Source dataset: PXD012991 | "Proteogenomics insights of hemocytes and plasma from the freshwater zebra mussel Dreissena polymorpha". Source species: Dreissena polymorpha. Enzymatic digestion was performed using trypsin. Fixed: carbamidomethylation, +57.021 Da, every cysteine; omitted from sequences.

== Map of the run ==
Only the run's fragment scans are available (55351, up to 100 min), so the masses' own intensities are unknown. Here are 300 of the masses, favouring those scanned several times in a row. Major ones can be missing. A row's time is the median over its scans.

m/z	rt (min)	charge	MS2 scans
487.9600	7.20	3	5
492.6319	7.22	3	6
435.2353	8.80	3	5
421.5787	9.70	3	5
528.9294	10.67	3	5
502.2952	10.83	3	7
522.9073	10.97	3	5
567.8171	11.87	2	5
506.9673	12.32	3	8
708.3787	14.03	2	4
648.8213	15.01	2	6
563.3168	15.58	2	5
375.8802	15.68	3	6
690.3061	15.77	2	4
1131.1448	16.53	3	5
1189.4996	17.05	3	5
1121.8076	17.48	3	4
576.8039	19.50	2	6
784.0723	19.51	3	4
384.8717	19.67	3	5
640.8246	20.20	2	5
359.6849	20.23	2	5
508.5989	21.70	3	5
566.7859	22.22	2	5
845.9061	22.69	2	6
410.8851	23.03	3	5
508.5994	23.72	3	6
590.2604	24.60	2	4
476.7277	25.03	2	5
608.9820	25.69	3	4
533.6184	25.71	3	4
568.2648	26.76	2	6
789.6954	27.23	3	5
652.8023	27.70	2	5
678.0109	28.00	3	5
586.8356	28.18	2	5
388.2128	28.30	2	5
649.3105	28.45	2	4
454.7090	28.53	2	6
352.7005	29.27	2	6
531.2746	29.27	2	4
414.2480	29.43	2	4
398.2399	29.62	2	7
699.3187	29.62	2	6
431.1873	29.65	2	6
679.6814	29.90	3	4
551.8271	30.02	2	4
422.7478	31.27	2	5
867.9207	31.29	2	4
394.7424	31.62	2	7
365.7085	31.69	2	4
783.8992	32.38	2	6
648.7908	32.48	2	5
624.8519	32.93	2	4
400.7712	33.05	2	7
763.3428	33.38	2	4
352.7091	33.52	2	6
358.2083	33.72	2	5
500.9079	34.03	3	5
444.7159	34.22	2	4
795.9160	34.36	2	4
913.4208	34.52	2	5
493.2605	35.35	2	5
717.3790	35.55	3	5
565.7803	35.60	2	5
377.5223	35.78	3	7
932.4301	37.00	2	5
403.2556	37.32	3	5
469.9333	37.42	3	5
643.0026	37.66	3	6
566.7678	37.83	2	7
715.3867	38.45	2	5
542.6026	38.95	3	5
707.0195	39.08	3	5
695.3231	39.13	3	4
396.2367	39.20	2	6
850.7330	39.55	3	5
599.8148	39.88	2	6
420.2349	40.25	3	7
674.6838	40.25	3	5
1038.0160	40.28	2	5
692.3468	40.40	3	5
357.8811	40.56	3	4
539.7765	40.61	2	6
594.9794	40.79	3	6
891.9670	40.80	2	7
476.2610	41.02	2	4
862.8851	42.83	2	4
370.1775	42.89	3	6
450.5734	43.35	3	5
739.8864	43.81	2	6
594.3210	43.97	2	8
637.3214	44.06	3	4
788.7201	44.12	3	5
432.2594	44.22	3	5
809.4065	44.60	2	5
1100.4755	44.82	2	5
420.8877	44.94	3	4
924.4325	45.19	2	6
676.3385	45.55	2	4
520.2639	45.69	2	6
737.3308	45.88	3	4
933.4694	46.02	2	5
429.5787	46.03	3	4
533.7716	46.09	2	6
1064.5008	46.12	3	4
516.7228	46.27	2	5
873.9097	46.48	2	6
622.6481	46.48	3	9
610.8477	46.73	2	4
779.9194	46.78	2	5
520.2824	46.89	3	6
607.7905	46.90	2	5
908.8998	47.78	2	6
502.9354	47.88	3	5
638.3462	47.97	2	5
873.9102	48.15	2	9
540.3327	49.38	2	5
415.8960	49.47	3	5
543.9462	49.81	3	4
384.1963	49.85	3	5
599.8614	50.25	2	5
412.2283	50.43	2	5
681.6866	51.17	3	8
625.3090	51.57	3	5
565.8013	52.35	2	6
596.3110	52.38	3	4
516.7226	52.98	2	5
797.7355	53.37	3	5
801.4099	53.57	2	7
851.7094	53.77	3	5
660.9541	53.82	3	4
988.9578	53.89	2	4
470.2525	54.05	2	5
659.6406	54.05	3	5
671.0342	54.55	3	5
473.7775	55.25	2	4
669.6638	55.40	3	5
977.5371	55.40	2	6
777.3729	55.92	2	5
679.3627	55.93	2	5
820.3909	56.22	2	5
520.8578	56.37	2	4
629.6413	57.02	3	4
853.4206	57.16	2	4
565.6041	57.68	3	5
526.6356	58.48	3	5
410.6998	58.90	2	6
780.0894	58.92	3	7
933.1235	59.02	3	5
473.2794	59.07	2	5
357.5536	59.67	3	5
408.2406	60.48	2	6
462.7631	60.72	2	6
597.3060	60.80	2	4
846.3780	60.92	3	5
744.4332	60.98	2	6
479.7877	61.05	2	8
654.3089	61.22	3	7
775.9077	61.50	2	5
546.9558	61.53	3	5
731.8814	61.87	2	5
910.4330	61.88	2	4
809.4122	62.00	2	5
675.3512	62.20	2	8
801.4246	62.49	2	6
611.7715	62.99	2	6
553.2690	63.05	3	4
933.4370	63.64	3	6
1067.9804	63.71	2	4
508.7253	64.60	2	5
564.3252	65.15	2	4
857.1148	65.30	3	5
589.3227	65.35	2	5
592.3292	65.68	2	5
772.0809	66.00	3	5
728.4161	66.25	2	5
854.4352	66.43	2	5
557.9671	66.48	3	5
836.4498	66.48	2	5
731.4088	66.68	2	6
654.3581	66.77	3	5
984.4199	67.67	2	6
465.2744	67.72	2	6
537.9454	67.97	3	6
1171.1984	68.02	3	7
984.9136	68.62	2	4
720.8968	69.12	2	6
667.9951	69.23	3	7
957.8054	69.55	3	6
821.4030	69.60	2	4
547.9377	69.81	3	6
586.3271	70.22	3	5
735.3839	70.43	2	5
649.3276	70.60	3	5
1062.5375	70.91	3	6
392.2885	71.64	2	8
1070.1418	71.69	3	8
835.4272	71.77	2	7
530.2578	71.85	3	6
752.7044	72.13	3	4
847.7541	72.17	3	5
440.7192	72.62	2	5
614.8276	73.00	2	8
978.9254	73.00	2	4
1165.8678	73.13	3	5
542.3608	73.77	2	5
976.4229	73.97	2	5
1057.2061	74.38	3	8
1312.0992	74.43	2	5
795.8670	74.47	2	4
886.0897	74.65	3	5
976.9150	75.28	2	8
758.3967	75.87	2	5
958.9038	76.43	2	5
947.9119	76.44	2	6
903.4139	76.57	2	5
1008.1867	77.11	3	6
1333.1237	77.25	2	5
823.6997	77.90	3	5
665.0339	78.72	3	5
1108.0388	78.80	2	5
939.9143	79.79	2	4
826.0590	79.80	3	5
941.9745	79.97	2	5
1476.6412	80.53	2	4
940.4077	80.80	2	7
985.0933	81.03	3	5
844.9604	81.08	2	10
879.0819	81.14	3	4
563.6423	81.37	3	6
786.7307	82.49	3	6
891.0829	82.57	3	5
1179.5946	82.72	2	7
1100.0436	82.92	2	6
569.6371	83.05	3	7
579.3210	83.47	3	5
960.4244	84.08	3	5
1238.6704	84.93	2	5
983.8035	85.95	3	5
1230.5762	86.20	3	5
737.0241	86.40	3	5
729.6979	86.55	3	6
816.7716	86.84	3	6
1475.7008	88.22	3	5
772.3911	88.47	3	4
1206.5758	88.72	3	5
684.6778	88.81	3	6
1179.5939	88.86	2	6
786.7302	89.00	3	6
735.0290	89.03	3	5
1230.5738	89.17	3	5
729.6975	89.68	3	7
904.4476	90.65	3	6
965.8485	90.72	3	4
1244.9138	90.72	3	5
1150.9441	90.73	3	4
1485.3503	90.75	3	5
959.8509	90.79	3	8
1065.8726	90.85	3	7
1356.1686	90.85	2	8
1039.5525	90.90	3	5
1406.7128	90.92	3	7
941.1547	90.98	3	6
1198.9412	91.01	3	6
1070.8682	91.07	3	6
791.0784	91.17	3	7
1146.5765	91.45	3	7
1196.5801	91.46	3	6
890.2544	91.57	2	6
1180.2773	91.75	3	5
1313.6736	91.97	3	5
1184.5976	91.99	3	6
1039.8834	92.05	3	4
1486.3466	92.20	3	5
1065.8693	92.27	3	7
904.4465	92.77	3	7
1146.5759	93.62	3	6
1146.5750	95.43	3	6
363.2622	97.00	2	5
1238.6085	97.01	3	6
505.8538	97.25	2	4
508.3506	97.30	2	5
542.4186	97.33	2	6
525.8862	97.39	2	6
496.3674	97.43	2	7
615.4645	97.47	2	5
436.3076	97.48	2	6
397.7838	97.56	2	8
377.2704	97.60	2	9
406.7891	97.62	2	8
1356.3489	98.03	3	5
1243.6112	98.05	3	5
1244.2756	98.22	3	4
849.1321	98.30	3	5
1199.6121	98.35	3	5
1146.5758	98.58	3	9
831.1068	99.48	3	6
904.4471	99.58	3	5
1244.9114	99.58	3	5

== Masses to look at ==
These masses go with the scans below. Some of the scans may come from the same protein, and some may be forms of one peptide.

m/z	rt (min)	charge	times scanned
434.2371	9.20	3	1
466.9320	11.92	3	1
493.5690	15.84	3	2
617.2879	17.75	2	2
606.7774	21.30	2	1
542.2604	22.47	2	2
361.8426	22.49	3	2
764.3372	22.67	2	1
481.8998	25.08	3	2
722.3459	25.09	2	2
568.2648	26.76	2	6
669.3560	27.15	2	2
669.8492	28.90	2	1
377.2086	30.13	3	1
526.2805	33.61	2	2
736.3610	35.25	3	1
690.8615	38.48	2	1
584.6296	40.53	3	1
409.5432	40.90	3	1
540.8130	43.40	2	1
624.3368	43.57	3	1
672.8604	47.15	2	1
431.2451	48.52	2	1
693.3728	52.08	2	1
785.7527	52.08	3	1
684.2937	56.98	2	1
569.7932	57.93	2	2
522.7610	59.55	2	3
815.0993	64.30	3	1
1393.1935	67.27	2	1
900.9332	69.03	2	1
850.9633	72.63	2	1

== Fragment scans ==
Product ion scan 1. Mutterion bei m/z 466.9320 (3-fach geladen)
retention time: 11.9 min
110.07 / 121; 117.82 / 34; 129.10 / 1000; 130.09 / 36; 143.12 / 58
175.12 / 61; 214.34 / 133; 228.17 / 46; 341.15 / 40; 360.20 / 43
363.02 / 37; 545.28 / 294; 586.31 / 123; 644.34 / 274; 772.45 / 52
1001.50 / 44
Best candidate: VKAVDNKVNAANR
Match probability: 99%
Marked peaks:
545.28	y5
644.34	y6
586.31	y11 2+
175.12	y1
772.45	y7
228.17	b2
1001.50	y9
360.20	y3

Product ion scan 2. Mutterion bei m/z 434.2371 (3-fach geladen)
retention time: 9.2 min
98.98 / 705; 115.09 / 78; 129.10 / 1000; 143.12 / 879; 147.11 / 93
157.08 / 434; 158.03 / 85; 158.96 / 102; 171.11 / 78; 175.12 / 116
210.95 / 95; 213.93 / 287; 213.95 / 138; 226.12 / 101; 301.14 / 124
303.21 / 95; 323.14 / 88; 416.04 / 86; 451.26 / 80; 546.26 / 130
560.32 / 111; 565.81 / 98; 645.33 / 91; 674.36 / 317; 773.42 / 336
Best candidate: AVDNKVNAADRK
Match probability: 99%
Marked peaks:
129.10	y1-H2O
143.12	a2
773.42	y7
674.36	y6
560.32	y5
565.81	y10 2+
303.21	y2
147.11	y1
451.26	y8 2+
171.11	b2

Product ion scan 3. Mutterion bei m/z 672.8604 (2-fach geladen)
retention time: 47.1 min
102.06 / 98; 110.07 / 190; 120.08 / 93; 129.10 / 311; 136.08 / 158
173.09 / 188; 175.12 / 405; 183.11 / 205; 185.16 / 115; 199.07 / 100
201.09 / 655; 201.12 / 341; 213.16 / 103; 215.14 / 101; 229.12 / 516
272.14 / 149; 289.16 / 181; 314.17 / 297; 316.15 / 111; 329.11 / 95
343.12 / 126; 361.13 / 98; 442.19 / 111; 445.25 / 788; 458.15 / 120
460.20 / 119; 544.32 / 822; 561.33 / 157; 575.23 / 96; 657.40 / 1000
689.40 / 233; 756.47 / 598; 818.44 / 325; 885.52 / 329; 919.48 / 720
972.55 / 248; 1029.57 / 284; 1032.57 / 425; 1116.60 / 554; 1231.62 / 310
Best candidate: IDSGSEVIVGVNR
Match probability: 99%
Marked peaks:
657.40	y6
544.32	y5
445.25	y4
756.47	y7
1116.60	y11
229.12	b2
175.12	y1
201.12	a2
885.52	y8
1231.62	y12
1029.57	y10
972.55	y9
289.16	y2
272.14	y2-NH3
460.20	b5
185.16	int. VI-CO
316.15	b3
442.19	b5-H2O
213.16	int. VI
102.06	imm. E
361.13	int. SGSE

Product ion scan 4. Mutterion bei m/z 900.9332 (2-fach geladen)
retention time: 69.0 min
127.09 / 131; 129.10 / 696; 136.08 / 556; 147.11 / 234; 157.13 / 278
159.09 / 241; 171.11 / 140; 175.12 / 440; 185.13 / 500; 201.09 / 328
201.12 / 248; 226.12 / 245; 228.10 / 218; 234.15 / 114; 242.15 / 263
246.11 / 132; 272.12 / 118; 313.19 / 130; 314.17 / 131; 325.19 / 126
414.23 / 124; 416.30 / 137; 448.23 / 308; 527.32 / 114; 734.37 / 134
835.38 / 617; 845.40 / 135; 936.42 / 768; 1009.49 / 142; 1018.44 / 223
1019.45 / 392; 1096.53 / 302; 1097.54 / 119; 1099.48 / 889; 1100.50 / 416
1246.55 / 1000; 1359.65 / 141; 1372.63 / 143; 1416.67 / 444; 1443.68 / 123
Best candidate: LAEAGLFYTGTNDLCR
Match probability: 99%
Marked peaks:
1246.55	y10
1099.48	y9
936.42	y8
835.38	y7
136.08	imm. Y
185.13	b2
1416.67	y12
175.12	y1
201.09	int. AE
448.23	y3
157.13	a2
242.15	int. AGL
1359.65	y11
171.11	int. GL
314.17	b3
272.12	int. AEA

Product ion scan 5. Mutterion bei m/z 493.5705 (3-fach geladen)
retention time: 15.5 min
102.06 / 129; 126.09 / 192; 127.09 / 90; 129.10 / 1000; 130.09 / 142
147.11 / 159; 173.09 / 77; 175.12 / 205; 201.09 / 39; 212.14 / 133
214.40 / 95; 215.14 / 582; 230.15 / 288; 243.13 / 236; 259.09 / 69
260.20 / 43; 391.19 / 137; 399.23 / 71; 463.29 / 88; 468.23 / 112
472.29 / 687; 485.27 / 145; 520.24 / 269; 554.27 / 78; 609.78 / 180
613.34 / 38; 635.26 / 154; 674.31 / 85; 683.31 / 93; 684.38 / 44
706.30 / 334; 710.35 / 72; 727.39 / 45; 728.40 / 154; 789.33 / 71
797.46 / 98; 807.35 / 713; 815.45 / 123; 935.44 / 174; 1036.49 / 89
Best candidate: LEEATKTADESER
Match probability: 99%
Marked peaks:
807.35	y7
215.14	a2
706.30	y6
230.15	int. TK
520.24	y4
243.13	b2
175.12	y1
609.78	y11-H2O 2+
935.44	y8
635.26	y5
391.19	y3
212.14	int. TK-H2O
102.06	imm. E
468.23	y8 2+
683.31	y12 2+
1036.49	y9
554.27	y10 2+
173.09	int. AT
789.33	y7-H2O
259.09	int. EE
201.09	int. EA

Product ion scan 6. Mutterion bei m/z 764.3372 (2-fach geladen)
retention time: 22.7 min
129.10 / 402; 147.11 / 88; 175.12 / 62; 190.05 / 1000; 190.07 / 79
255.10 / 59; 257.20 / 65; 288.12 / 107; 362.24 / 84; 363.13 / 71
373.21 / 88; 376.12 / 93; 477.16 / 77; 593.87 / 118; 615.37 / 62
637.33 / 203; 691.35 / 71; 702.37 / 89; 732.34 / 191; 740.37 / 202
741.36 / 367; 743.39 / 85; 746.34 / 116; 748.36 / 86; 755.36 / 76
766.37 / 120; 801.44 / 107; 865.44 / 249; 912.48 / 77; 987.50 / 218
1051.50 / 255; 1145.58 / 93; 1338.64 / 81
Best candidate: [Acetyl]-M[Oxidation]EGTGEVEGAM[Oxidation]SKK
Match probability: 99%
Marked peaks:
190.05	b1
129.10	y1-H2O
1051.50	y10
865.44	y8
987.50	y10-CH4SO
637.33	y6
732.34	prec-CH4SO 2+
766.37	y7
288.12	int. EGT
801.44	y8-CH4SO
1145.58	y12-CH4SO
376.12	b3
702.37	y7-CH4SO
147.11	y1
748.36	y7-H2O
362.24	y3
477.16	b4
363.13	int. GAM[Oxidation]S
257.20	y2-H2O
255.10	b2-CH4SO

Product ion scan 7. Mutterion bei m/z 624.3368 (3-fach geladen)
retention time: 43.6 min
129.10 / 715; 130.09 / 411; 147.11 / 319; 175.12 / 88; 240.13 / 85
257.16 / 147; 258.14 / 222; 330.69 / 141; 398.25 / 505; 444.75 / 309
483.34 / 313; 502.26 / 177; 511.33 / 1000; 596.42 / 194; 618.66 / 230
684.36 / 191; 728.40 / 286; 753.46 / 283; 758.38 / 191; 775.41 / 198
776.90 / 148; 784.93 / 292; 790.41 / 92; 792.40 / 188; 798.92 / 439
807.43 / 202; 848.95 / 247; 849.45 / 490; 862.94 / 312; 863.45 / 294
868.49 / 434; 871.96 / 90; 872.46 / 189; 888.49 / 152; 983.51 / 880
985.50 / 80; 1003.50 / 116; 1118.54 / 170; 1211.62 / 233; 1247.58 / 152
Best candidate: RIQLLEDDLDRTQQK
Match probability: 99%
Marked peaks:
511.33	b4
983.51	b8
129.10	y1-H2O
398.25	b3
849.45	y14-NH3 2+
798.92	b13 2+
868.49	b7
130.09	y1-NH3
147.11	y1
483.34	a4
862.94	b14 2+
444.75	y7 2+
753.46	b6
848.95	y14-H2O 2+
1211.62	b10
618.66	prec-NH3 3+
258.14	y2-NH3
775.41	y6
684.36	b11 2+
758.38	y6-NH3
792.40	y13-H2O 2+
502.26	y8 2+
1118.54	y9
888.49	y7
1247.58	y10
257.16	y2-H2O
330.69	y5 2+
790.41	b13-NH3 2+
985.50	y8-H2O

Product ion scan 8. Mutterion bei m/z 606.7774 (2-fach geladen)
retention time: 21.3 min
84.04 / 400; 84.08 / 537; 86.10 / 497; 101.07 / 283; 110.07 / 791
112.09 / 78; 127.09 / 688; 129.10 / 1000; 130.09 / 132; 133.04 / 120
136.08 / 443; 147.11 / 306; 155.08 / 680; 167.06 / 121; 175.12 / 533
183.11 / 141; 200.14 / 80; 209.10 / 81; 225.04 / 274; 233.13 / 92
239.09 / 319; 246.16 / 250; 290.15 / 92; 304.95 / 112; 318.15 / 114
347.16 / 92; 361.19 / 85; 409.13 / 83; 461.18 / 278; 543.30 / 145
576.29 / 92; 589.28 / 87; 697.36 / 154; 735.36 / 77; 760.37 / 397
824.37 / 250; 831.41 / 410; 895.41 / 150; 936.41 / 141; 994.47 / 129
Best candidate: GPYATM[Oxidation]YTHR
Match probability: 99%
Marked peaks:
110.07	imm. H
127.09	a2
155.08	b2
175.12	y1
136.08	imm. Y
831.41	y7-CH4SO
760.37	y6-CH4SO
824.37	y6
895.41	y7
994.47	y8-CH4SO
318.15	b3
290.15	a3
576.29	y4
112.09	imm. R-NH3

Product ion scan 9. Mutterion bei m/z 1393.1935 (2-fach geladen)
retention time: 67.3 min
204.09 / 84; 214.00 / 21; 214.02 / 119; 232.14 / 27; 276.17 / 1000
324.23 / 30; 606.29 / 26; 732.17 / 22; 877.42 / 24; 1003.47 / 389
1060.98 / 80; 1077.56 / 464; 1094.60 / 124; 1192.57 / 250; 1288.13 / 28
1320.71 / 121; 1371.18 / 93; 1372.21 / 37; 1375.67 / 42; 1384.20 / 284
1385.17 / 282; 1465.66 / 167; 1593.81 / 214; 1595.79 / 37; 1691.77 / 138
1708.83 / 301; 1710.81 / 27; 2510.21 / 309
Best candidate: LPLLVEDASRPEGTDDSLATVSQDTR
Match probability: 90%
Marked peaks:
276.17	y2
1077.56	y10
1003.47	y19 2+
2510.21	b24
1708.83	b16
1384.20	prec-H2O 2+
1192.57	y11
1593.81	b15
1465.66	y14
1691.77	y16
1094.60	b10
1320.71	b12
1060.98	y20 2+
324.23	b3
1288.13	y24 2+
606.29	y5
877.42	y8

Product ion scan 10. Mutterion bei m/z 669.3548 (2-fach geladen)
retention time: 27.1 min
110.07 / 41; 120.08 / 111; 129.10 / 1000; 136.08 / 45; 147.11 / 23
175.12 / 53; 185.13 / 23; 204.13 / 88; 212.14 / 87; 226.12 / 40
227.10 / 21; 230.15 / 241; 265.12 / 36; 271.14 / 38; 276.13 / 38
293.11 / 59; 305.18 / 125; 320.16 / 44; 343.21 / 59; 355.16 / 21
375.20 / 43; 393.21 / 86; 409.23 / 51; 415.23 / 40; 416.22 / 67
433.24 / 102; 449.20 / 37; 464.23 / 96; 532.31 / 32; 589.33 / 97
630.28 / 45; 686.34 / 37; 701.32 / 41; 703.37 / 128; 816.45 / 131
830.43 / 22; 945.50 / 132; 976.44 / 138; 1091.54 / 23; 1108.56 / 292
Best candidate: TKYELNGVQTGK
Match probability: 99%
Marked peaks:
129.10	y1-H2O
1108.56	y10
230.15	b2
945.50	y9
816.45	y8
703.37	y7
305.18	y3
433.24	y4
589.33	y6
204.13	y2
212.14	b2-H2O
393.21	b3
416.22	y4-NH3
293.11	int. YE
136.08	imm. Y
415.23	y4-H2O
271.14	int. NGV
686.34	y7-NH3
265.12	int. YE-CO
532.31	y5
1091.54	y10-NH3
147.11	y1

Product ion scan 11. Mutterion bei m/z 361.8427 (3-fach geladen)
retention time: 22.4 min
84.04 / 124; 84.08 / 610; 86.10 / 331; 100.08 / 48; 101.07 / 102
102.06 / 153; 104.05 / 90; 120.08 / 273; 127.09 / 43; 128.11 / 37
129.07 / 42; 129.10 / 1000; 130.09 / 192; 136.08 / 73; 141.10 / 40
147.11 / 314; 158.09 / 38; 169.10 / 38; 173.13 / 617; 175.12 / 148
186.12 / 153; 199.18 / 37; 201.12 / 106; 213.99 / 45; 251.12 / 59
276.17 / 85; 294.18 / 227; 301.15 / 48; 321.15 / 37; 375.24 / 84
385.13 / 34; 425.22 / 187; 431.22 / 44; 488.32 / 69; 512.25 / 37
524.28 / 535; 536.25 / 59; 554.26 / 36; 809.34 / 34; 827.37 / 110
Best candidate: AGKDGTEMFK
Match probability: 99%
Marked peaks:
129.10	y1-H2O
84.08	imm. K-NH3
147.11	y1
120.08	b3-H2O 2+
294.18	y2
130.09	y1-NH3
102.06	imm. E
84.04	imm. E-H2O
827.37	y7
101.07	a2
104.05	imm. M
276.17	y2-H2O
536.25	y4-H2O
301.15	int. GKD
129.07	b2
512.25	b6-H2O
554.26	y4
809.34	y7-H2O

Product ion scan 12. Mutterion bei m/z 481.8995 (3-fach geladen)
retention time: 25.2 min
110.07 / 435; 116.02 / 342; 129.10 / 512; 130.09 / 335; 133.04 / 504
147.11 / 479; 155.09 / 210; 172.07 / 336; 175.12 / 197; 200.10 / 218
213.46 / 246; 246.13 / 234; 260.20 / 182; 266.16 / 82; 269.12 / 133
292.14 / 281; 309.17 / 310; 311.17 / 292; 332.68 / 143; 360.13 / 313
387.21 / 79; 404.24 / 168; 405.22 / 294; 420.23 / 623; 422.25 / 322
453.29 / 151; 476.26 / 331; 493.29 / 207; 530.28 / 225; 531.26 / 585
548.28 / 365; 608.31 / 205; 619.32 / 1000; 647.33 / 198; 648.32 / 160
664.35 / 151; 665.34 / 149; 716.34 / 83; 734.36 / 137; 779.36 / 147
Best candidate: HK[Carbamyl]LADGCAQCLK
Match probability: 90%
Marked peaks:
619.32	y5
420.23	y3
531.26	y4-NH3
129.10	y1-H2O
133.04	imm. C(cam)
147.11	y1
110.07	imm. H
548.28	y4
130.09	y1-NH3
476.26	b4-NH3
422.25	b3
360.13	int. CAQ
309.17	b2
405.22	b3-NH3
292.14	b2-NH3
530.28	y4-H2O
200.10	int. AQ
493.29	b4
608.31	b5
647.33	b6-H2O
260.20	y2
404.24	b3-H2O
648.32	b6-NH3
665.34	b6
779.36	y6

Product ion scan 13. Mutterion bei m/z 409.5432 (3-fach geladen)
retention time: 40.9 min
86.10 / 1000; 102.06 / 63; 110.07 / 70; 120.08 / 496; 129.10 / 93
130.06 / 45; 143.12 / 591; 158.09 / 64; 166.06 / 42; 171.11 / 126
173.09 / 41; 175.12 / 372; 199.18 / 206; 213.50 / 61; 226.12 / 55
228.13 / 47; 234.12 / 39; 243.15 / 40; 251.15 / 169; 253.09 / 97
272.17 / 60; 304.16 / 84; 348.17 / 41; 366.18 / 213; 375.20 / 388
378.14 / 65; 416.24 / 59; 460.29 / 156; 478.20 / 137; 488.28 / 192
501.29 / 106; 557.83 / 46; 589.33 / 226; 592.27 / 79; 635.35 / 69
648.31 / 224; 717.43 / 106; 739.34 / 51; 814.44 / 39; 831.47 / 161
Best candidate: IHDPEFLAER
Match probability: 99%
Marked peaks:
86.10	imm. L/I
120.08	imm. F
375.20	y3
175.12	y1
366.18	b3
488.28	y4
251.15	b2
253.09	int. HD
304.16	y2
592.27	b5
110.07	imm. H
635.35	y5
158.09	y1-NH3
102.06	imm. E
739.34	b6
348.17	b3-H2O

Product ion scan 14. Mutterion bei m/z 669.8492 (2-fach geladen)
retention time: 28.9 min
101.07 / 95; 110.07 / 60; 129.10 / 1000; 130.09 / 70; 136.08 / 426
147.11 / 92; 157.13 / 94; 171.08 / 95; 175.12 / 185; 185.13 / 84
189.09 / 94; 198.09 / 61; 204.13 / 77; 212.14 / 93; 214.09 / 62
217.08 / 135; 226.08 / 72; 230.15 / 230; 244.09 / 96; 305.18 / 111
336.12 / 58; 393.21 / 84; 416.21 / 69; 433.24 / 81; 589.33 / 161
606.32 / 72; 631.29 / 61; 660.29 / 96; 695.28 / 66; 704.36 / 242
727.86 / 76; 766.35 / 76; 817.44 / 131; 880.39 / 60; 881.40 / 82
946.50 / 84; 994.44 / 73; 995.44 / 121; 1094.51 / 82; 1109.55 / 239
Against scan 10, the neutral mass is about 0.99 Da heavier. Shared peaks include that scan's b2, b3, y1, y2, y3, y4 and y6. Shifted by that mass: scan 10's y7 to 704.36, y8 to 817.44, y9 to 946.50, y10 to 1109.55.
Best candidate: TKYELN[Deamidated]GVQTGK
Match probability: 99%
Marked peaks:
129.10	y1-H2O
136.08	imm. Y
704.36	y7
1109.55	y10
230.15	b2
589.33	y6
817.44	y8
305.18	y3
101.07	imm. Q
212.14	b2-H2O
147.11	y1
946.50	y9
393.21	b3
433.24	y4
204.13	y2
130.09	y1-NH3
416.21	y4-NH3

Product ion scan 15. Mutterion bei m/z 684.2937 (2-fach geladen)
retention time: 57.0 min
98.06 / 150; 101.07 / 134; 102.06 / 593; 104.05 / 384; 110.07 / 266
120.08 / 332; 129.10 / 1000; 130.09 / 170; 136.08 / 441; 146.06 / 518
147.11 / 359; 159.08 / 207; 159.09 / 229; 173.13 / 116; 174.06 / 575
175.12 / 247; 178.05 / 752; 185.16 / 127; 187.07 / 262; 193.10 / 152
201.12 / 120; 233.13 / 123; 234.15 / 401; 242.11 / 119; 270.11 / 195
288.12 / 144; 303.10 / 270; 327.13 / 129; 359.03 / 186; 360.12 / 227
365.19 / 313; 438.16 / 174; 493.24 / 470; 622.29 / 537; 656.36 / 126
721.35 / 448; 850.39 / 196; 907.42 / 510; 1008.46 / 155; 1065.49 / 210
Best candidate: [Acetyl]-MEGTGEVEGAMSK
Match probability: 99%
Marked peaks:
129.10	y1-H2O
102.06	imm. E
174.06	b1
622.29	y6
146.06	a1
907.42	y9
493.24	y5
721.35	y7
234.15	y2
104.05	imm. M
147.11	y1
365.19	y3
303.10	b2
187.07	int. EG
360.12	b3
1065.49	y11
159.08	int. GT
850.39	y8
270.11	int. EGT-H2O
130.09	y1-NH3
1008.46	y10
288.12	int. EGT

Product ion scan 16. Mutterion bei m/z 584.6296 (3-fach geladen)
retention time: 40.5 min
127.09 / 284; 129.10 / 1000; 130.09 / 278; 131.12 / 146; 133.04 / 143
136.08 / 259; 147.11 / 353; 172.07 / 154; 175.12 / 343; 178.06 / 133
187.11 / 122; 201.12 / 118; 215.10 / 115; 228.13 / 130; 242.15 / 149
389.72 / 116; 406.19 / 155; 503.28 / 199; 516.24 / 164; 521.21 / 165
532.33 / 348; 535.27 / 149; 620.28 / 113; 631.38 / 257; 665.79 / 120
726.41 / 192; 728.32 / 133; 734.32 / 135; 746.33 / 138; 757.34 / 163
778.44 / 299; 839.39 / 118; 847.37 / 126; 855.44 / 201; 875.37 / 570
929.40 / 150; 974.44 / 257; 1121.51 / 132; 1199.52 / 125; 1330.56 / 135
Best candidate: CQDRVSEVFKDQLK
Match probability: 90%
Marked peaks:
129.10	y1-H2O
875.37	b7
147.11	y1
778.44	y6
130.09	y1-NH3
974.44	b8
503.28	y4
133.04	a1
746.33	b6
1121.51	b9
847.37	a7
389.72	y6 2+

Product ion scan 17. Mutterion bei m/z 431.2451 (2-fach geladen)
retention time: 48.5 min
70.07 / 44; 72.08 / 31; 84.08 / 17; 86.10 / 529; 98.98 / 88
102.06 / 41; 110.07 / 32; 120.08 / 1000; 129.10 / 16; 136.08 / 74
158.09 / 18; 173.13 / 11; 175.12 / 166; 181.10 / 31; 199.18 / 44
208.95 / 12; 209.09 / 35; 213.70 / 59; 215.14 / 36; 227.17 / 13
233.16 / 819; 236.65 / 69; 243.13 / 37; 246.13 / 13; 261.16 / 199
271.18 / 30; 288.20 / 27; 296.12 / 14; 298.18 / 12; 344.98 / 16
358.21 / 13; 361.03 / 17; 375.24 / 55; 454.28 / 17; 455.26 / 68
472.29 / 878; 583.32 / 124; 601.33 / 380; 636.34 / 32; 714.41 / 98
Best candidate: FLEPSLR
Match probability: 99%
Marked peaks:
120.08	imm. F
472.29	y4
233.16	a2
86.10	imm. L/I
601.33	y5
261.16	b2
175.12	y1
583.32	y5-H2O
714.41	y6
236.65	y4 2+
455.26	y4-NH3
375.24	y3
70.07	imm. P
102.06	imm. E
243.13	int. LE
215.14	int. LE-CO
271.18	y2-NH3
288.20	y2
158.09	y1-NH3
454.28	y4-H2O
358.21	y3-NH3
298.18	int. PSL

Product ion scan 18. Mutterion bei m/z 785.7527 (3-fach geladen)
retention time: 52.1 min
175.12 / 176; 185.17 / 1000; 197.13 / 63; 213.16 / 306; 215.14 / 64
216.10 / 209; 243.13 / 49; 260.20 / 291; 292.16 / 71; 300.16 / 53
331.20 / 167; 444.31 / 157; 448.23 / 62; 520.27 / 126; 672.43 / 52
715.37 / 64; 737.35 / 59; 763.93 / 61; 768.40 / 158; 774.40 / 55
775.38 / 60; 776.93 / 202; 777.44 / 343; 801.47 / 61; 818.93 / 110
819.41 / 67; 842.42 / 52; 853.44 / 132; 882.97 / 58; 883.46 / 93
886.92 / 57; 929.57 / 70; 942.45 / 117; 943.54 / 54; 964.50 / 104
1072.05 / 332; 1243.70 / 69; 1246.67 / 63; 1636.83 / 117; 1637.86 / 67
Best candidate: LVSGAYKTEYGQEKEIDAIIK
Match probability: 99%
Marked peaks:
185.17	a2
1072.05	y19 2+
213.16	b2
260.20	y2
216.10	int. SGA
768.40	y13 2+
444.31	y4
1636.83	y14
818.93	y14 2+
964.50	y16 2+
292.16	int. YK
929.57	y8
1243.70	y11
215.14	int. EI-CO
801.47	y7
882.97	y15 2+
300.16	int. IDA
842.42	b15 2+
672.43	y6
243.13	int. EI

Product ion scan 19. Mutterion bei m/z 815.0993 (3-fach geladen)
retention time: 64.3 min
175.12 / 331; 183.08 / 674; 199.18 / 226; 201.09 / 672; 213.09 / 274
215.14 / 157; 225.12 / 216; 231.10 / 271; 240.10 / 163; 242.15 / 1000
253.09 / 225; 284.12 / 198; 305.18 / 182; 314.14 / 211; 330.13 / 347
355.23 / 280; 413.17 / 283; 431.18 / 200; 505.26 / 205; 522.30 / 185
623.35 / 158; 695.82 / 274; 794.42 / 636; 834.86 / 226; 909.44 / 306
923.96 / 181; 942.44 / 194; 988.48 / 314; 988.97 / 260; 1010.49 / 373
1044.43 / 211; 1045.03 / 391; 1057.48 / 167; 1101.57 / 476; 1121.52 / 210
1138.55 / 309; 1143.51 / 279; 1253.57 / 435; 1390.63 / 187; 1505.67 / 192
Best candidate: IQLLEDDLDRTQQKLEEATGK
Match probability: 90%
Marked peaks:
242.15	b2
1101.57	y19 2+
1045.03	y18 2+
330.13	int. EEA
988.48	y17 2+
355.23	b3
225.12	b2-NH3
505.26	y5
431.18	int. EEAT
305.18	y3
923.96	y16 2+

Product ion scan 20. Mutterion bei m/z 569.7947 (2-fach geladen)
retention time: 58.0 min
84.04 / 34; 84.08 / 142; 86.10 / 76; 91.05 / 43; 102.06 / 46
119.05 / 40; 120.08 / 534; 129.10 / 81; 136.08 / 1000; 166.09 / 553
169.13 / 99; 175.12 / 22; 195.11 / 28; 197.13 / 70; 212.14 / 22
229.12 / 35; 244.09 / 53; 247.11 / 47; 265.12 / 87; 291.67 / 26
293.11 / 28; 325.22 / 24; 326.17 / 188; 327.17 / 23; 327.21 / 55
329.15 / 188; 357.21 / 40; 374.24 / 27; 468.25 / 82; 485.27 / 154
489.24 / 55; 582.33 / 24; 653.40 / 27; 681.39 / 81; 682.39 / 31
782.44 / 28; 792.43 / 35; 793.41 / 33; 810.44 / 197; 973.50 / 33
Best candidate: KIDQPVEYF
Match probability: 99%
Marked peaks:
136.08	imm. Y
166.09	y1
120.08	imm. F
810.44	b7
326.17	int. PVE
329.15	y2
485.27	b4
84.08	imm. K-NH3
169.13	int. PV-CO
265.12	int. EY-CO
468.25	b4-NH3
681.39	b6
86.10	imm. L/I
197.13	int. PV
489.24	int. PVEY
244.09	int. DQ
102.06	imm. E
357.21	b3
792.43	b7-H2O
229.12	int. ID
84.04	imm. E-H2O
793.41	b7-NH3
973.50	b8
782.44	a7
293.11	int. EY
653.40	a6
291.67	b5 2+
582.33	b5

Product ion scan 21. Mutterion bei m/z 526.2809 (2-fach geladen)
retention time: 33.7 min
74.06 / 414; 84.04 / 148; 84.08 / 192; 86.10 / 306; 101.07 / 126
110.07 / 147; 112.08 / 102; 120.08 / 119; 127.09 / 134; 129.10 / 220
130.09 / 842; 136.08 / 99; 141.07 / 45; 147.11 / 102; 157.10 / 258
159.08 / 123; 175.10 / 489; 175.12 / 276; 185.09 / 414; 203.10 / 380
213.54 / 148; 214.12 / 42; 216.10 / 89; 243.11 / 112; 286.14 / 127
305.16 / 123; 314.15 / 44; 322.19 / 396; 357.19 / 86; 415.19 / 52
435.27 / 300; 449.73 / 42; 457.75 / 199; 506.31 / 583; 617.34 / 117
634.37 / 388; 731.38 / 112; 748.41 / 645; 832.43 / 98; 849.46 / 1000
Best candidate: TTTNQAIFR
Match probability: 99%
Marked peaks:
849.46	y7
748.41	y6
506.31	y4
74.06	a1
185.09	b2-H2O
322.19	y2
634.37	y5
203.10	b2
86.10	imm. L/I
435.27	y3
175.12	y1
84.04	imm. Q-NH3
286.14	b3-H2O
101.07	imm. Q
305.16	y2-NH3
120.08	imm. F
617.34	y5-NH3
731.38	y6-NH3
243.11	int. NQ
832.43	y7-NH3
216.10	int. TN
415.19	int. TNQA
314.15	int. NQA

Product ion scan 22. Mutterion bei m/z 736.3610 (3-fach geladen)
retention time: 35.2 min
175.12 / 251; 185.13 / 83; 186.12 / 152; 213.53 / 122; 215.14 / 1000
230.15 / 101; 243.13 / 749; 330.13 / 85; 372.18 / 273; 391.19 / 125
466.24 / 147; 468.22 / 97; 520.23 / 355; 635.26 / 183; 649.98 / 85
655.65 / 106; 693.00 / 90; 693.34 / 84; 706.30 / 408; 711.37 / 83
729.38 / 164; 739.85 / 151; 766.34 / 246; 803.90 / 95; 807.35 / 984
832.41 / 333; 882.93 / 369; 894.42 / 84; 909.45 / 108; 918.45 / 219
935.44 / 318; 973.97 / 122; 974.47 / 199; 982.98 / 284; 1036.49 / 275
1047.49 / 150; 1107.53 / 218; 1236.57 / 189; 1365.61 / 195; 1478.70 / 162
Relative to scan 5, this peptide measures about 728.37 Da heavier. The peaks in common include that scan's y3, y4, y5, y6, y7, y8, y8 2+ and y9. Shifted by that mass, divided by the ion's charge: scan 5's y10 2+ to 918.45 (y17 2+ here), y12 2+ to 1047.49 (y19 2+ here).
Best candidate: LEEATGKLEEATKTADESER
Match probability: 99%
Marked peaks:
215.14	a2
807.35	y7
243.13	b2
706.30	y6
882.93	y16 2+
520.23	y4
832.41	y15 2+
935.44	y8
982.98	y18 2+
1036.49	y9
372.18	b3
175.12	y1
918.45	y17 2+
1107.53	y10
974.47	y18-NH3 2+
1365.61	y12
1236.57	y11
635.26	y5
729.38	b7
1478.70	y13
186.12	int. GK
739.85	y13 2+
1047.49	y19 2+
391.19	y3
973.97	y18-H2O 2+
909.45	y17-H2O 2+
655.65	y18 3+
230.15	int. TK
468.22	y8 2+
803.90	y14 2+
330.13	int. EEA
711.37	b7-H2O

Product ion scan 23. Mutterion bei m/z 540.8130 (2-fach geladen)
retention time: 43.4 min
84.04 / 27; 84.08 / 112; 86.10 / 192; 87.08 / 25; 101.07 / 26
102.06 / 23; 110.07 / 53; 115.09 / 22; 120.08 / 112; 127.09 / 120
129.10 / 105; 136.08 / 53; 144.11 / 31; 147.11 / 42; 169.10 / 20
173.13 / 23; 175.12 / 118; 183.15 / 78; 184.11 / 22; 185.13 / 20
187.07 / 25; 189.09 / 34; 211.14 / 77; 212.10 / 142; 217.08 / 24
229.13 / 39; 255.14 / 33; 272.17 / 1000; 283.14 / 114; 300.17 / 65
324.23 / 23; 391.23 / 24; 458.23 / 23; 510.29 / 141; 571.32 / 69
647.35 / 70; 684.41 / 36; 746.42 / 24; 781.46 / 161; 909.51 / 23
Best candidate: K[Carbamyl]GAPLLADPR
Match probability: 80%
Lower-ranked matches: [Carbamyl]-KGAPLLADPR, 10%
Marked peaks (first sequence):
272.17	y2
86.10	imm. L/I
781.46	y7
212.10	b2-NH3
510.29	int. PLLAD
175.12	y1
283.14	b3-NH3
183.15	int. PL-CO
211.14	int. PL
571.32	y5
300.17	b3
229.13	b2
684.41	y6
255.14	y2-NH3
144.11	a1
187.07	int. AD
391.23	y7 2+
909.51	y9
324.23	int. PLL
458.23	y4
185.13	int. LA
169.10	int. AP

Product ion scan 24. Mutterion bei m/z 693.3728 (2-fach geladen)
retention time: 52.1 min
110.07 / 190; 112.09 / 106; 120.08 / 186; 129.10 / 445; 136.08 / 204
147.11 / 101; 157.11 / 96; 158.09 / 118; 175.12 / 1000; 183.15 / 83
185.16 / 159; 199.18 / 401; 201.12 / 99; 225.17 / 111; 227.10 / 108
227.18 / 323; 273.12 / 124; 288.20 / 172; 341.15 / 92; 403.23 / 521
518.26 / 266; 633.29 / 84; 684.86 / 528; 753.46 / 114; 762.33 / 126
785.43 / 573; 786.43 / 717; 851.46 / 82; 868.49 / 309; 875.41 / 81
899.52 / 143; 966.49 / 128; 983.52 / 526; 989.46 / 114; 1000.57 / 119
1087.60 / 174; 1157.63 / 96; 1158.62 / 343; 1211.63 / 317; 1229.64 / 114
Relative to scan 7, this peptide measures about 485.26 Da lighter. Shared peaks include scan 7's b6, b7, b8 and b10. Shifted by that mass: that scan's y7 to 403.23 (y3 here), y9 to 633.29 (y5 here), y10 to 762.33 (y6 here).
Best candidate: RIQLLEDDLDR
Match probability: 99%
Marked peaks:
175.12	y1
684.86	prec-NH3 2+
983.52	b8
403.23	y3
199.18	int. LL-CO
227.18	int. LL
1211.63	b10
868.49	b7
518.26	y4
966.49	b8-NH3
762.33	y6
273.12	y2-NH3
158.09	y1-NH3
1229.64	y10
753.46	b6
112.09	imm. R-NH3
157.11	y1-H2O
633.29	y5
851.46	b7-NH3
875.41	y7

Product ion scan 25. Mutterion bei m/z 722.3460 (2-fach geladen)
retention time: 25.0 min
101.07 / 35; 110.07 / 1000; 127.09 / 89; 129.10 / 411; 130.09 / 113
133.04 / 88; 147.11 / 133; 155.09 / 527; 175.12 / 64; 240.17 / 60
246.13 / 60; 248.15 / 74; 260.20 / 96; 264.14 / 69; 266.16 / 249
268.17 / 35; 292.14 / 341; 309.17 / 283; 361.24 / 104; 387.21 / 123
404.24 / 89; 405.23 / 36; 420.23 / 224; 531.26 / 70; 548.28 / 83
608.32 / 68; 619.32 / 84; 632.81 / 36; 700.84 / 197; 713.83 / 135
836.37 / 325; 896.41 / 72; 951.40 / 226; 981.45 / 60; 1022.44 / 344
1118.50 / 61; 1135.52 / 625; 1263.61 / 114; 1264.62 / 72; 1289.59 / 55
The same neutral mass as scan 12, at another charge and at about the same time. The peaks in common include scan 12's b2, b5, y1, y2, y3, y4 and y5.
Best candidate: HK[Carbamyl]LADGCAQCLK
Match probability: 70%
Lower-ranked matches: [Carbamyl]-HKLADGCAQCLK, 20%
Marked peaks (first sequence):
110.07	imm. H
1135.52	y10
129.10	y1-H2O
1022.44	y9
292.14	b2-NH3
836.37	y7
309.17	b2
951.40	y8
420.23	y3
713.83	prec-NH3 2+
147.11	y1
130.09	y1-NH3
260.20	y2
404.24	b3-H2O
133.04	imm. C(cam)
619.32	y5
548.28	y4
896.41	b8
531.26	y4-NH3
608.32	b5
1118.50	y10-NH3
1289.59	y11-NH3
405.23	b3-NH3
101.07	imm. Q

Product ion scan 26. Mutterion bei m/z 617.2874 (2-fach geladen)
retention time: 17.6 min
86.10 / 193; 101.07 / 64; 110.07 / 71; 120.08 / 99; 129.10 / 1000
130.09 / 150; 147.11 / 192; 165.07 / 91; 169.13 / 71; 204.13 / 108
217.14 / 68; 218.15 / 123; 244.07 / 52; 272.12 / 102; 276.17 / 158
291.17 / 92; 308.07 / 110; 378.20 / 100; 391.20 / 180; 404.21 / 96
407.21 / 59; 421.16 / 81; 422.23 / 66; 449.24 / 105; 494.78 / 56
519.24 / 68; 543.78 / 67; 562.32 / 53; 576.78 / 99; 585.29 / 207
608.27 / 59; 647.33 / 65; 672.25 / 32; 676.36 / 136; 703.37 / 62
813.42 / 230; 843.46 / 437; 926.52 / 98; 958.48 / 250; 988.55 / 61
Best candidate: M[Oxidation]CLHNIASSGK
Match probability: 99%
Marked peaks:
129.10	y1-H2O
813.42	y8
585.29	prec-CH4SO 2+
86.10	imm. L/I
147.11	y1
130.09	y1-NH3
676.36	y7
308.07	b2
204.13	y2
449.24	y5
378.20	y4
926.52	y9
291.17	y3
421.16	b3
110.07	imm. H
407.21	y8 2+
562.32	y6
244.07	b2-CH4SO
672.25	b5
Probable co-eluting peptide: FKDPVKDGEAK, 2+, precursor 617.33. Ions: y2 218.15, b2 276.17, b3 391.20, y4 404.21, y5 519.24, y6 647.33, y8 843.46, y9 958.48

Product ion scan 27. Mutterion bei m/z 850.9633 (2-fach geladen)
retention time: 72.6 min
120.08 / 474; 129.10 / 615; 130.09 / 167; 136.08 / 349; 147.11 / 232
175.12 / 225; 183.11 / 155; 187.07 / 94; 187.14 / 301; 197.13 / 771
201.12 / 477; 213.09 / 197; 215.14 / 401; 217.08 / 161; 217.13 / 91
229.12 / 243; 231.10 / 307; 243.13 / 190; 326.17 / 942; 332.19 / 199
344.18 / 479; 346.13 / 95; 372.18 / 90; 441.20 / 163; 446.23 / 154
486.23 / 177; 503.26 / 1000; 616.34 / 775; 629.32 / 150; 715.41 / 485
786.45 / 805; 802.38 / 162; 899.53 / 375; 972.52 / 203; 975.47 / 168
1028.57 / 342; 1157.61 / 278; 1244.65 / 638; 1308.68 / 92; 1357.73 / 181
Best candidate: ITELSEELAVIGNNAK
Match probability: 90%
Marked peaks:
503.26	y5
326.17	b3-H2O
786.45	y8
616.34	y6
197.13	b2-H2O
1244.65	y12
129.10	y1-H2O
715.41	y7
344.18	b3
201.12	y2-NH3
215.14	b2
899.53	y9
1028.57	y10
231.10	int. TE
187.14	a2
1157.61	y11
147.11	y1
332.19	y3
213.09	int. TE-H2O
243.13	int. EL
1357.73	y13
486.23	y5-NH3
130.09	y1-NH3
802.38	b7
217.08	int. SE
446.23	y4
346.13	int. SEE
372.18	int. EEL

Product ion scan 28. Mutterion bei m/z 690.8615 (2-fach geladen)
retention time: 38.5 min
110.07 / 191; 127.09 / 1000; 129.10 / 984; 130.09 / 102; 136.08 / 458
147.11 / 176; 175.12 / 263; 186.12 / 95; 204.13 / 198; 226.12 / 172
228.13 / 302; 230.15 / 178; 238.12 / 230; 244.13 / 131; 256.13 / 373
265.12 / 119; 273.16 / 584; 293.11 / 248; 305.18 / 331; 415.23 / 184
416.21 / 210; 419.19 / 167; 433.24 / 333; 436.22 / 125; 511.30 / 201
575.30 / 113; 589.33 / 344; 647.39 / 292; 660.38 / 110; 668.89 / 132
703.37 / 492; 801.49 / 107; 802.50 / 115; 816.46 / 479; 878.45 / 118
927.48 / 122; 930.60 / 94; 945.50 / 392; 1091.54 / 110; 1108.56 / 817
Relative to scan 10, the neutral mass is about 43.01 Da heavier. The peaks in common include scan 10's y2, y3, y4, y6, y7, y8, y9 and y10. Shifted by that mass: scan 10's b2 to 273.16, b3 to 436.22.
Best candidate: TK[Carbamyl]YELNGVQTGK
Match probability: 85%
Marked peaks:
129.10	y1-H2O
1108.56	y10
273.16	b2
703.37	y7
816.46	y8
136.08	imm. Y
945.50	y9
256.13	b2-NH3
589.33	y6
433.24	y4
305.18	y3
228.13	int. LN
293.11	int. YE
416.21	y4-NH3
204.13	y2
415.23	y4-H2O
147.11	y1
419.19	b3-NH3
436.22	b3
265.12	int. YE-CO
1091.54	y10-NH3
130.09	y1-NH3
186.12	y2-H2O

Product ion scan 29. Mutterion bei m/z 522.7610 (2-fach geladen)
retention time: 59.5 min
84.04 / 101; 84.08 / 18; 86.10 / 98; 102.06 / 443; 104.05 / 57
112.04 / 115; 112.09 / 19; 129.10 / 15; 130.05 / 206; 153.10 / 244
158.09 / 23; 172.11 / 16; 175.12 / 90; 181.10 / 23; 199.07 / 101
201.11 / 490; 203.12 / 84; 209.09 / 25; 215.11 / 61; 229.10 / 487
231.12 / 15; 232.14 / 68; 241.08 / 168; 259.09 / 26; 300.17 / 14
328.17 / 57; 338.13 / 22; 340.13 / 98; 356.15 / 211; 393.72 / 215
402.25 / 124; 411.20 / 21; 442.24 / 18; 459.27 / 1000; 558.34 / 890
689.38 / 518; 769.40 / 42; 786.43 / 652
Best candidate: [Acetyl]-SEPMVGGLGR
Match probability: 99%
Marked peaks:
459.27	y5
558.34	y6
786.43	y8
689.38	y7
201.11	int. PM-CO
229.10	int. PM
102.06	a1
393.72	y8 2+
356.15	b3
130.05	b1
241.08	b2-H2O
402.25	y4
84.04	imm. E-H2O
86.10	imm. L/I
175.12	y1
203.12	int. MV-CO
232.14	y2
215.11	y2-NH3
328.17	int. PMV
104.05	imm. M
769.40	y8-NH3
259.09	b2
158.09	y1-NH3
338.13	b3-H2O
112.09	imm. R-NH3
442.24	y5-NH3
231.12	int. MV

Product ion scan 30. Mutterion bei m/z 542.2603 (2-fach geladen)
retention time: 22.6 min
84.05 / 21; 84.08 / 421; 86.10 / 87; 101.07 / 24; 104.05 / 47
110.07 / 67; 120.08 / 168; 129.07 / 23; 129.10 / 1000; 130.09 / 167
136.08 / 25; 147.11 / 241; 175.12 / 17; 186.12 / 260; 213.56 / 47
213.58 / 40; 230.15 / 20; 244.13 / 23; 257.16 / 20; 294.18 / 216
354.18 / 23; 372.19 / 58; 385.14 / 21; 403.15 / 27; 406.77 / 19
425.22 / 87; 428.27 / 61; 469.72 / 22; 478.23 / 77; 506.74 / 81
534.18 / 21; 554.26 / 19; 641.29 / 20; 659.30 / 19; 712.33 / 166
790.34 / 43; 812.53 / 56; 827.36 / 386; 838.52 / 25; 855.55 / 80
The same neutral mass as scan 11, in a different charge state and at about the same time. Shared peaks include that scan's b2, y1, y2, y4 and y7.
Best candidate: AGKDGTEMFK
Match probability: 99%
Marked peaks:
129.10	y1-H2O
84.08	imm. K-NH3
827.36	y7
186.12	int. GK
147.11	y1
294.18	y2
120.08	imm. F
130.09	y1-NH3
712.33	y6
425.22	y3
506.74	y9 2+
478.23	y8 2+
372.19	b4
104.05	imm. M
790.34	b8
403.15	int. DGTE
101.07	a2
129.07	b2
244.13	int. KD
354.18	b4-H2O
469.72	y8-NH3 2+
84.05	imm. E-H2O
257.16	b3
641.29	b7-H2O
659.30	b7
554.26	y4

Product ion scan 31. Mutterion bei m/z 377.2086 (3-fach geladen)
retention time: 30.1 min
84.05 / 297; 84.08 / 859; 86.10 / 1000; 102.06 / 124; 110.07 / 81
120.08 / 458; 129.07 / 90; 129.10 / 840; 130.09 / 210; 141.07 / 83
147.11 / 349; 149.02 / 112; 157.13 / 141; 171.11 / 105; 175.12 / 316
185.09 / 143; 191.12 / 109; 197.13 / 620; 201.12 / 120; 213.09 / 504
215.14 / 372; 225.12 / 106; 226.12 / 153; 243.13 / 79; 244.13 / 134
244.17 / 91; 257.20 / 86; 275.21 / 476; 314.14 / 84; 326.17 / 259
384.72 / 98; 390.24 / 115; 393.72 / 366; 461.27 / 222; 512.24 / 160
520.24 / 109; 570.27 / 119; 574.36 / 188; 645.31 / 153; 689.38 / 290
Best candidate: ELTPDLADKK
Match probability: 99%
Marked peaks:
86.10	imm. L/I
84.08	imm. K-NH3
129.10	y1-H2O
213.09	int. PD
275.21	y2
215.14	a2
393.72	y7 2+
147.11	y1
84.05	imm. E-H2O
689.38	y6
326.17	b3-H2O
461.27	y4
130.09	y1-NH3
574.36	y5
512.24	int. PDLAD
185.09	int. PD-CO
244.13	int. DK
102.06	a1
390.24	y3
225.12	b2-H2O
384.72	y7-H2O 2+
257.20	y2-H2O
314.14	int. TPD
243.13	b2

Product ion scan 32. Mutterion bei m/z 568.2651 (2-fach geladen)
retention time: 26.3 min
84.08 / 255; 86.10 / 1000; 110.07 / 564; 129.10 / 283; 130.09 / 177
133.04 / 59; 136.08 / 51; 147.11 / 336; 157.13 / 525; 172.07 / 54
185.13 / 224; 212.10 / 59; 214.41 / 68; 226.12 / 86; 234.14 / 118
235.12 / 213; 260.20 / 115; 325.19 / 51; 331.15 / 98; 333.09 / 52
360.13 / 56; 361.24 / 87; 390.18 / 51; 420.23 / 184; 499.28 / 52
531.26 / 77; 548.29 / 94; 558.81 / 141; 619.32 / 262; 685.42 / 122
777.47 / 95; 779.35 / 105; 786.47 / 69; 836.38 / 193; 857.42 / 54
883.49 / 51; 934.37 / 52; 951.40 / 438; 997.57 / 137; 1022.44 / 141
Against scan 12, this peptide measures about 308.16 Da lighter. Recurring here: that scan's y1, y2, y3, y4, y5 and y6. Moved by the same mass: that scan's b4 to 185.13 (b2 here).
Best candidate: LADGCAQCLK
Match probability: 99%
Marked peaks:
86.10	imm. L/I
157.13	a2
951.40	y8
147.11	y1
129.10	y1-H2O
619.32	y5
84.08	imm. K-NH3
185.13	b2
836.38	y7
420.23	y3
130.09	y1-NH3
1022.44	y9
260.20	y2
779.35	y6
548.29	y4
531.26	y4-NH3
133.04	imm. C(cam)
360.13	int. CAQ
934.37	y8-NH3
333.09	int. DGC
390.18	y6 2+

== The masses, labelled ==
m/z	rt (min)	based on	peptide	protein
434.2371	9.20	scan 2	AVDNKVNAADRK	Protein sleepless (A0A9D4EVI0)
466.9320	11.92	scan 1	VKAVDNKVNAANR	a variant or close relative of Protein sleepless (A0A9D4EVI0)
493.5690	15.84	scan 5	LEEATKTADESER	Tropomyosin (A0A9D4QRY0)
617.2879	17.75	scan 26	M[Oxidation]CLHNIASSGK	Alpha-1,4 glucan phosphorylase (A0A9D4KVI1)
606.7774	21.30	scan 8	GPYATM[Oxidation]YTHR	methylmalonyl-CoA mutase (A0A9D4C2V9)
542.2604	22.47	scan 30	AGKDGTEMFK	Cystatin domain-containing protein (A0A9D4CI23)
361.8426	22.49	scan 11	AGKDGTEMFK	Cystatin domain-containing protein (A0A9D4CI23)
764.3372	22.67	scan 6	[Acetyl]-M[Oxidation]EGTGEVEGAM[Oxidation]SKK	Aspartate--tRNA ligase, cytoplasmic (A0A9D3YEV3)
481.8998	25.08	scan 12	HK[Carbamyl]LADGCAQCLK	Protein sleepless (A0A9D4EVI0)
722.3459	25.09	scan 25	HK[Carbamyl]LADGCAQCLK (site uncertain)	Protein sleepless (A0A9D4EVI0)
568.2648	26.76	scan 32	LADGCAQCLK	Protein sleepless (A0A9D4EVI0)
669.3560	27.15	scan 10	TKYELNGVQTGK	Cystatin domain-containing protein (A0A9D4CI23)
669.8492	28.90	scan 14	TKYELN[Deamidated]GVQTGK	Cystatin domain-containing protein (A0A9D4CI23)
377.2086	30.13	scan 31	ELTPDLADKK	Aspartate--tRNA ligase, cytoplasmic (A0A9D3YEV3)
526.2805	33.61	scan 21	TTTNQAIFR	Aspartate--tRNA ligase, cytoplasmic (A0A9D3YEV3)
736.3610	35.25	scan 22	LEEATGKLEEATKTADESER	Tropomyosin (A0A9D4QRY0)
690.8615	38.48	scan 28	TK[Carbamyl]YELNGVQTGK	Cystatin domain-containing protein (A0A9D4CI23)
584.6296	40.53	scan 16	CQDRVSEVFKDQLK	Alpha-1,4 glucan phosphorylase (A0A9D4KVI1)
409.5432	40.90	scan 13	IHDPEFLAER	Aspartate--tRNA ligase, cytoplasmic (A0A9D3YEV3)
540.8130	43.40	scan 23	K[Carbamyl]GAPLLADPR (site uncertain)	RRM domain-containing protein (A0A9D4L8E1)
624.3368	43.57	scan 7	RIQLLEDDLDRTQQK	Tropomyosin (A0A9D4QRY0)
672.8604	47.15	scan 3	IDSGSEVIVGVNR	methylmalonyl-CoA mutase (A0A9D4C2V9)
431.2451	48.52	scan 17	FLEPSLR	Aspartate--tRNA ligase, cytoplasmic (A0A9D3YEV3)
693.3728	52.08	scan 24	RIQLLEDDLDR	Tropomyosin (A0A9D4QRY0)
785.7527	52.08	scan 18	LVSGAYKTEYGQEKEIDAIIK	methylmalonyl-CoA mutase (A0A9D4C2V9)
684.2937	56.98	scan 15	[Acetyl]-MEGTGEVEGAMSK	Aspartate--tRNA ligase, cytoplasmic (A0A9D3YEV3)
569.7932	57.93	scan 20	KIDQPVEYF	Cystatin domain-containing protein (A0A9D4CI23)
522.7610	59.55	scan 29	[Acetyl]-SEPMVGGLGR	Cystatin domain-containing protein (A0A9D4CI23)
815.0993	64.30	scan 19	IQLLEDDLDRTQQKLEEATGK	Tropomyosin (A0A9D4QRY0)
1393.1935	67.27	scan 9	LPLLVEDASRPEGTDDSLATVSQDTR	Aspartate--tRNA ligase, cytoplasmic (A0A9D3YEV3)
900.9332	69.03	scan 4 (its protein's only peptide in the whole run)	LAEAGLFYTGTNDLCR	RING-type domain-containing protein (A0A9D4JZM3) (rests on one peptide)
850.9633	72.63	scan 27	ITELSEELAVIGNNAK	Tropomyosin (A0A9D4QRY0)

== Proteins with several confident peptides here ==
- Scans 1, 2, 12, 25 and 32: 4 peptides of Protein sleepless (DPMN_165756, A0A9D4EVI0) or of its close relatives.
- Scans 3, 8 and 18: 3 peptides of methylmalonyl-CoA mutase (DPMN_058799, A0A9D4C2V9). These scans cover residues 102-111, 487-499 and 590-610 of its 759 residues.
- Scans 5, 7, 19, 22, 24 and 27: 6 peptides of Tropomyosin (DPMN_114642, A0A9D4QRY0). These scans cover residues 91-125 and 190-205 of its 284 residues.
- Scans 6, 9, 13, 15, 17, 21 and 31: 7 peptides of Aspartate--tRNA ligase, cytoplasmic (DPMN_074193, A0A9D3YEV3). These scans cover residues 1-14, 77-86, 179-204, 214-222, 364-370 and 457-466 of its 526 residues.
- Scans 10, 11, 14, 20, 28, 29 and 30: 4 peptides of Cystatin domain-containing protein (DPMN_051146, A0A9D4CI23). These scans cover residues 2-11, 34-43 and 85-105 of its 105 residues.
- Scans 16 and 26: 2 peptides of Alpha-1,4 glucan phosphorylase (DPMN_089197, A0A9D4KVI1). These scans cover residues 703-716 and 720-730 of its 774 residues.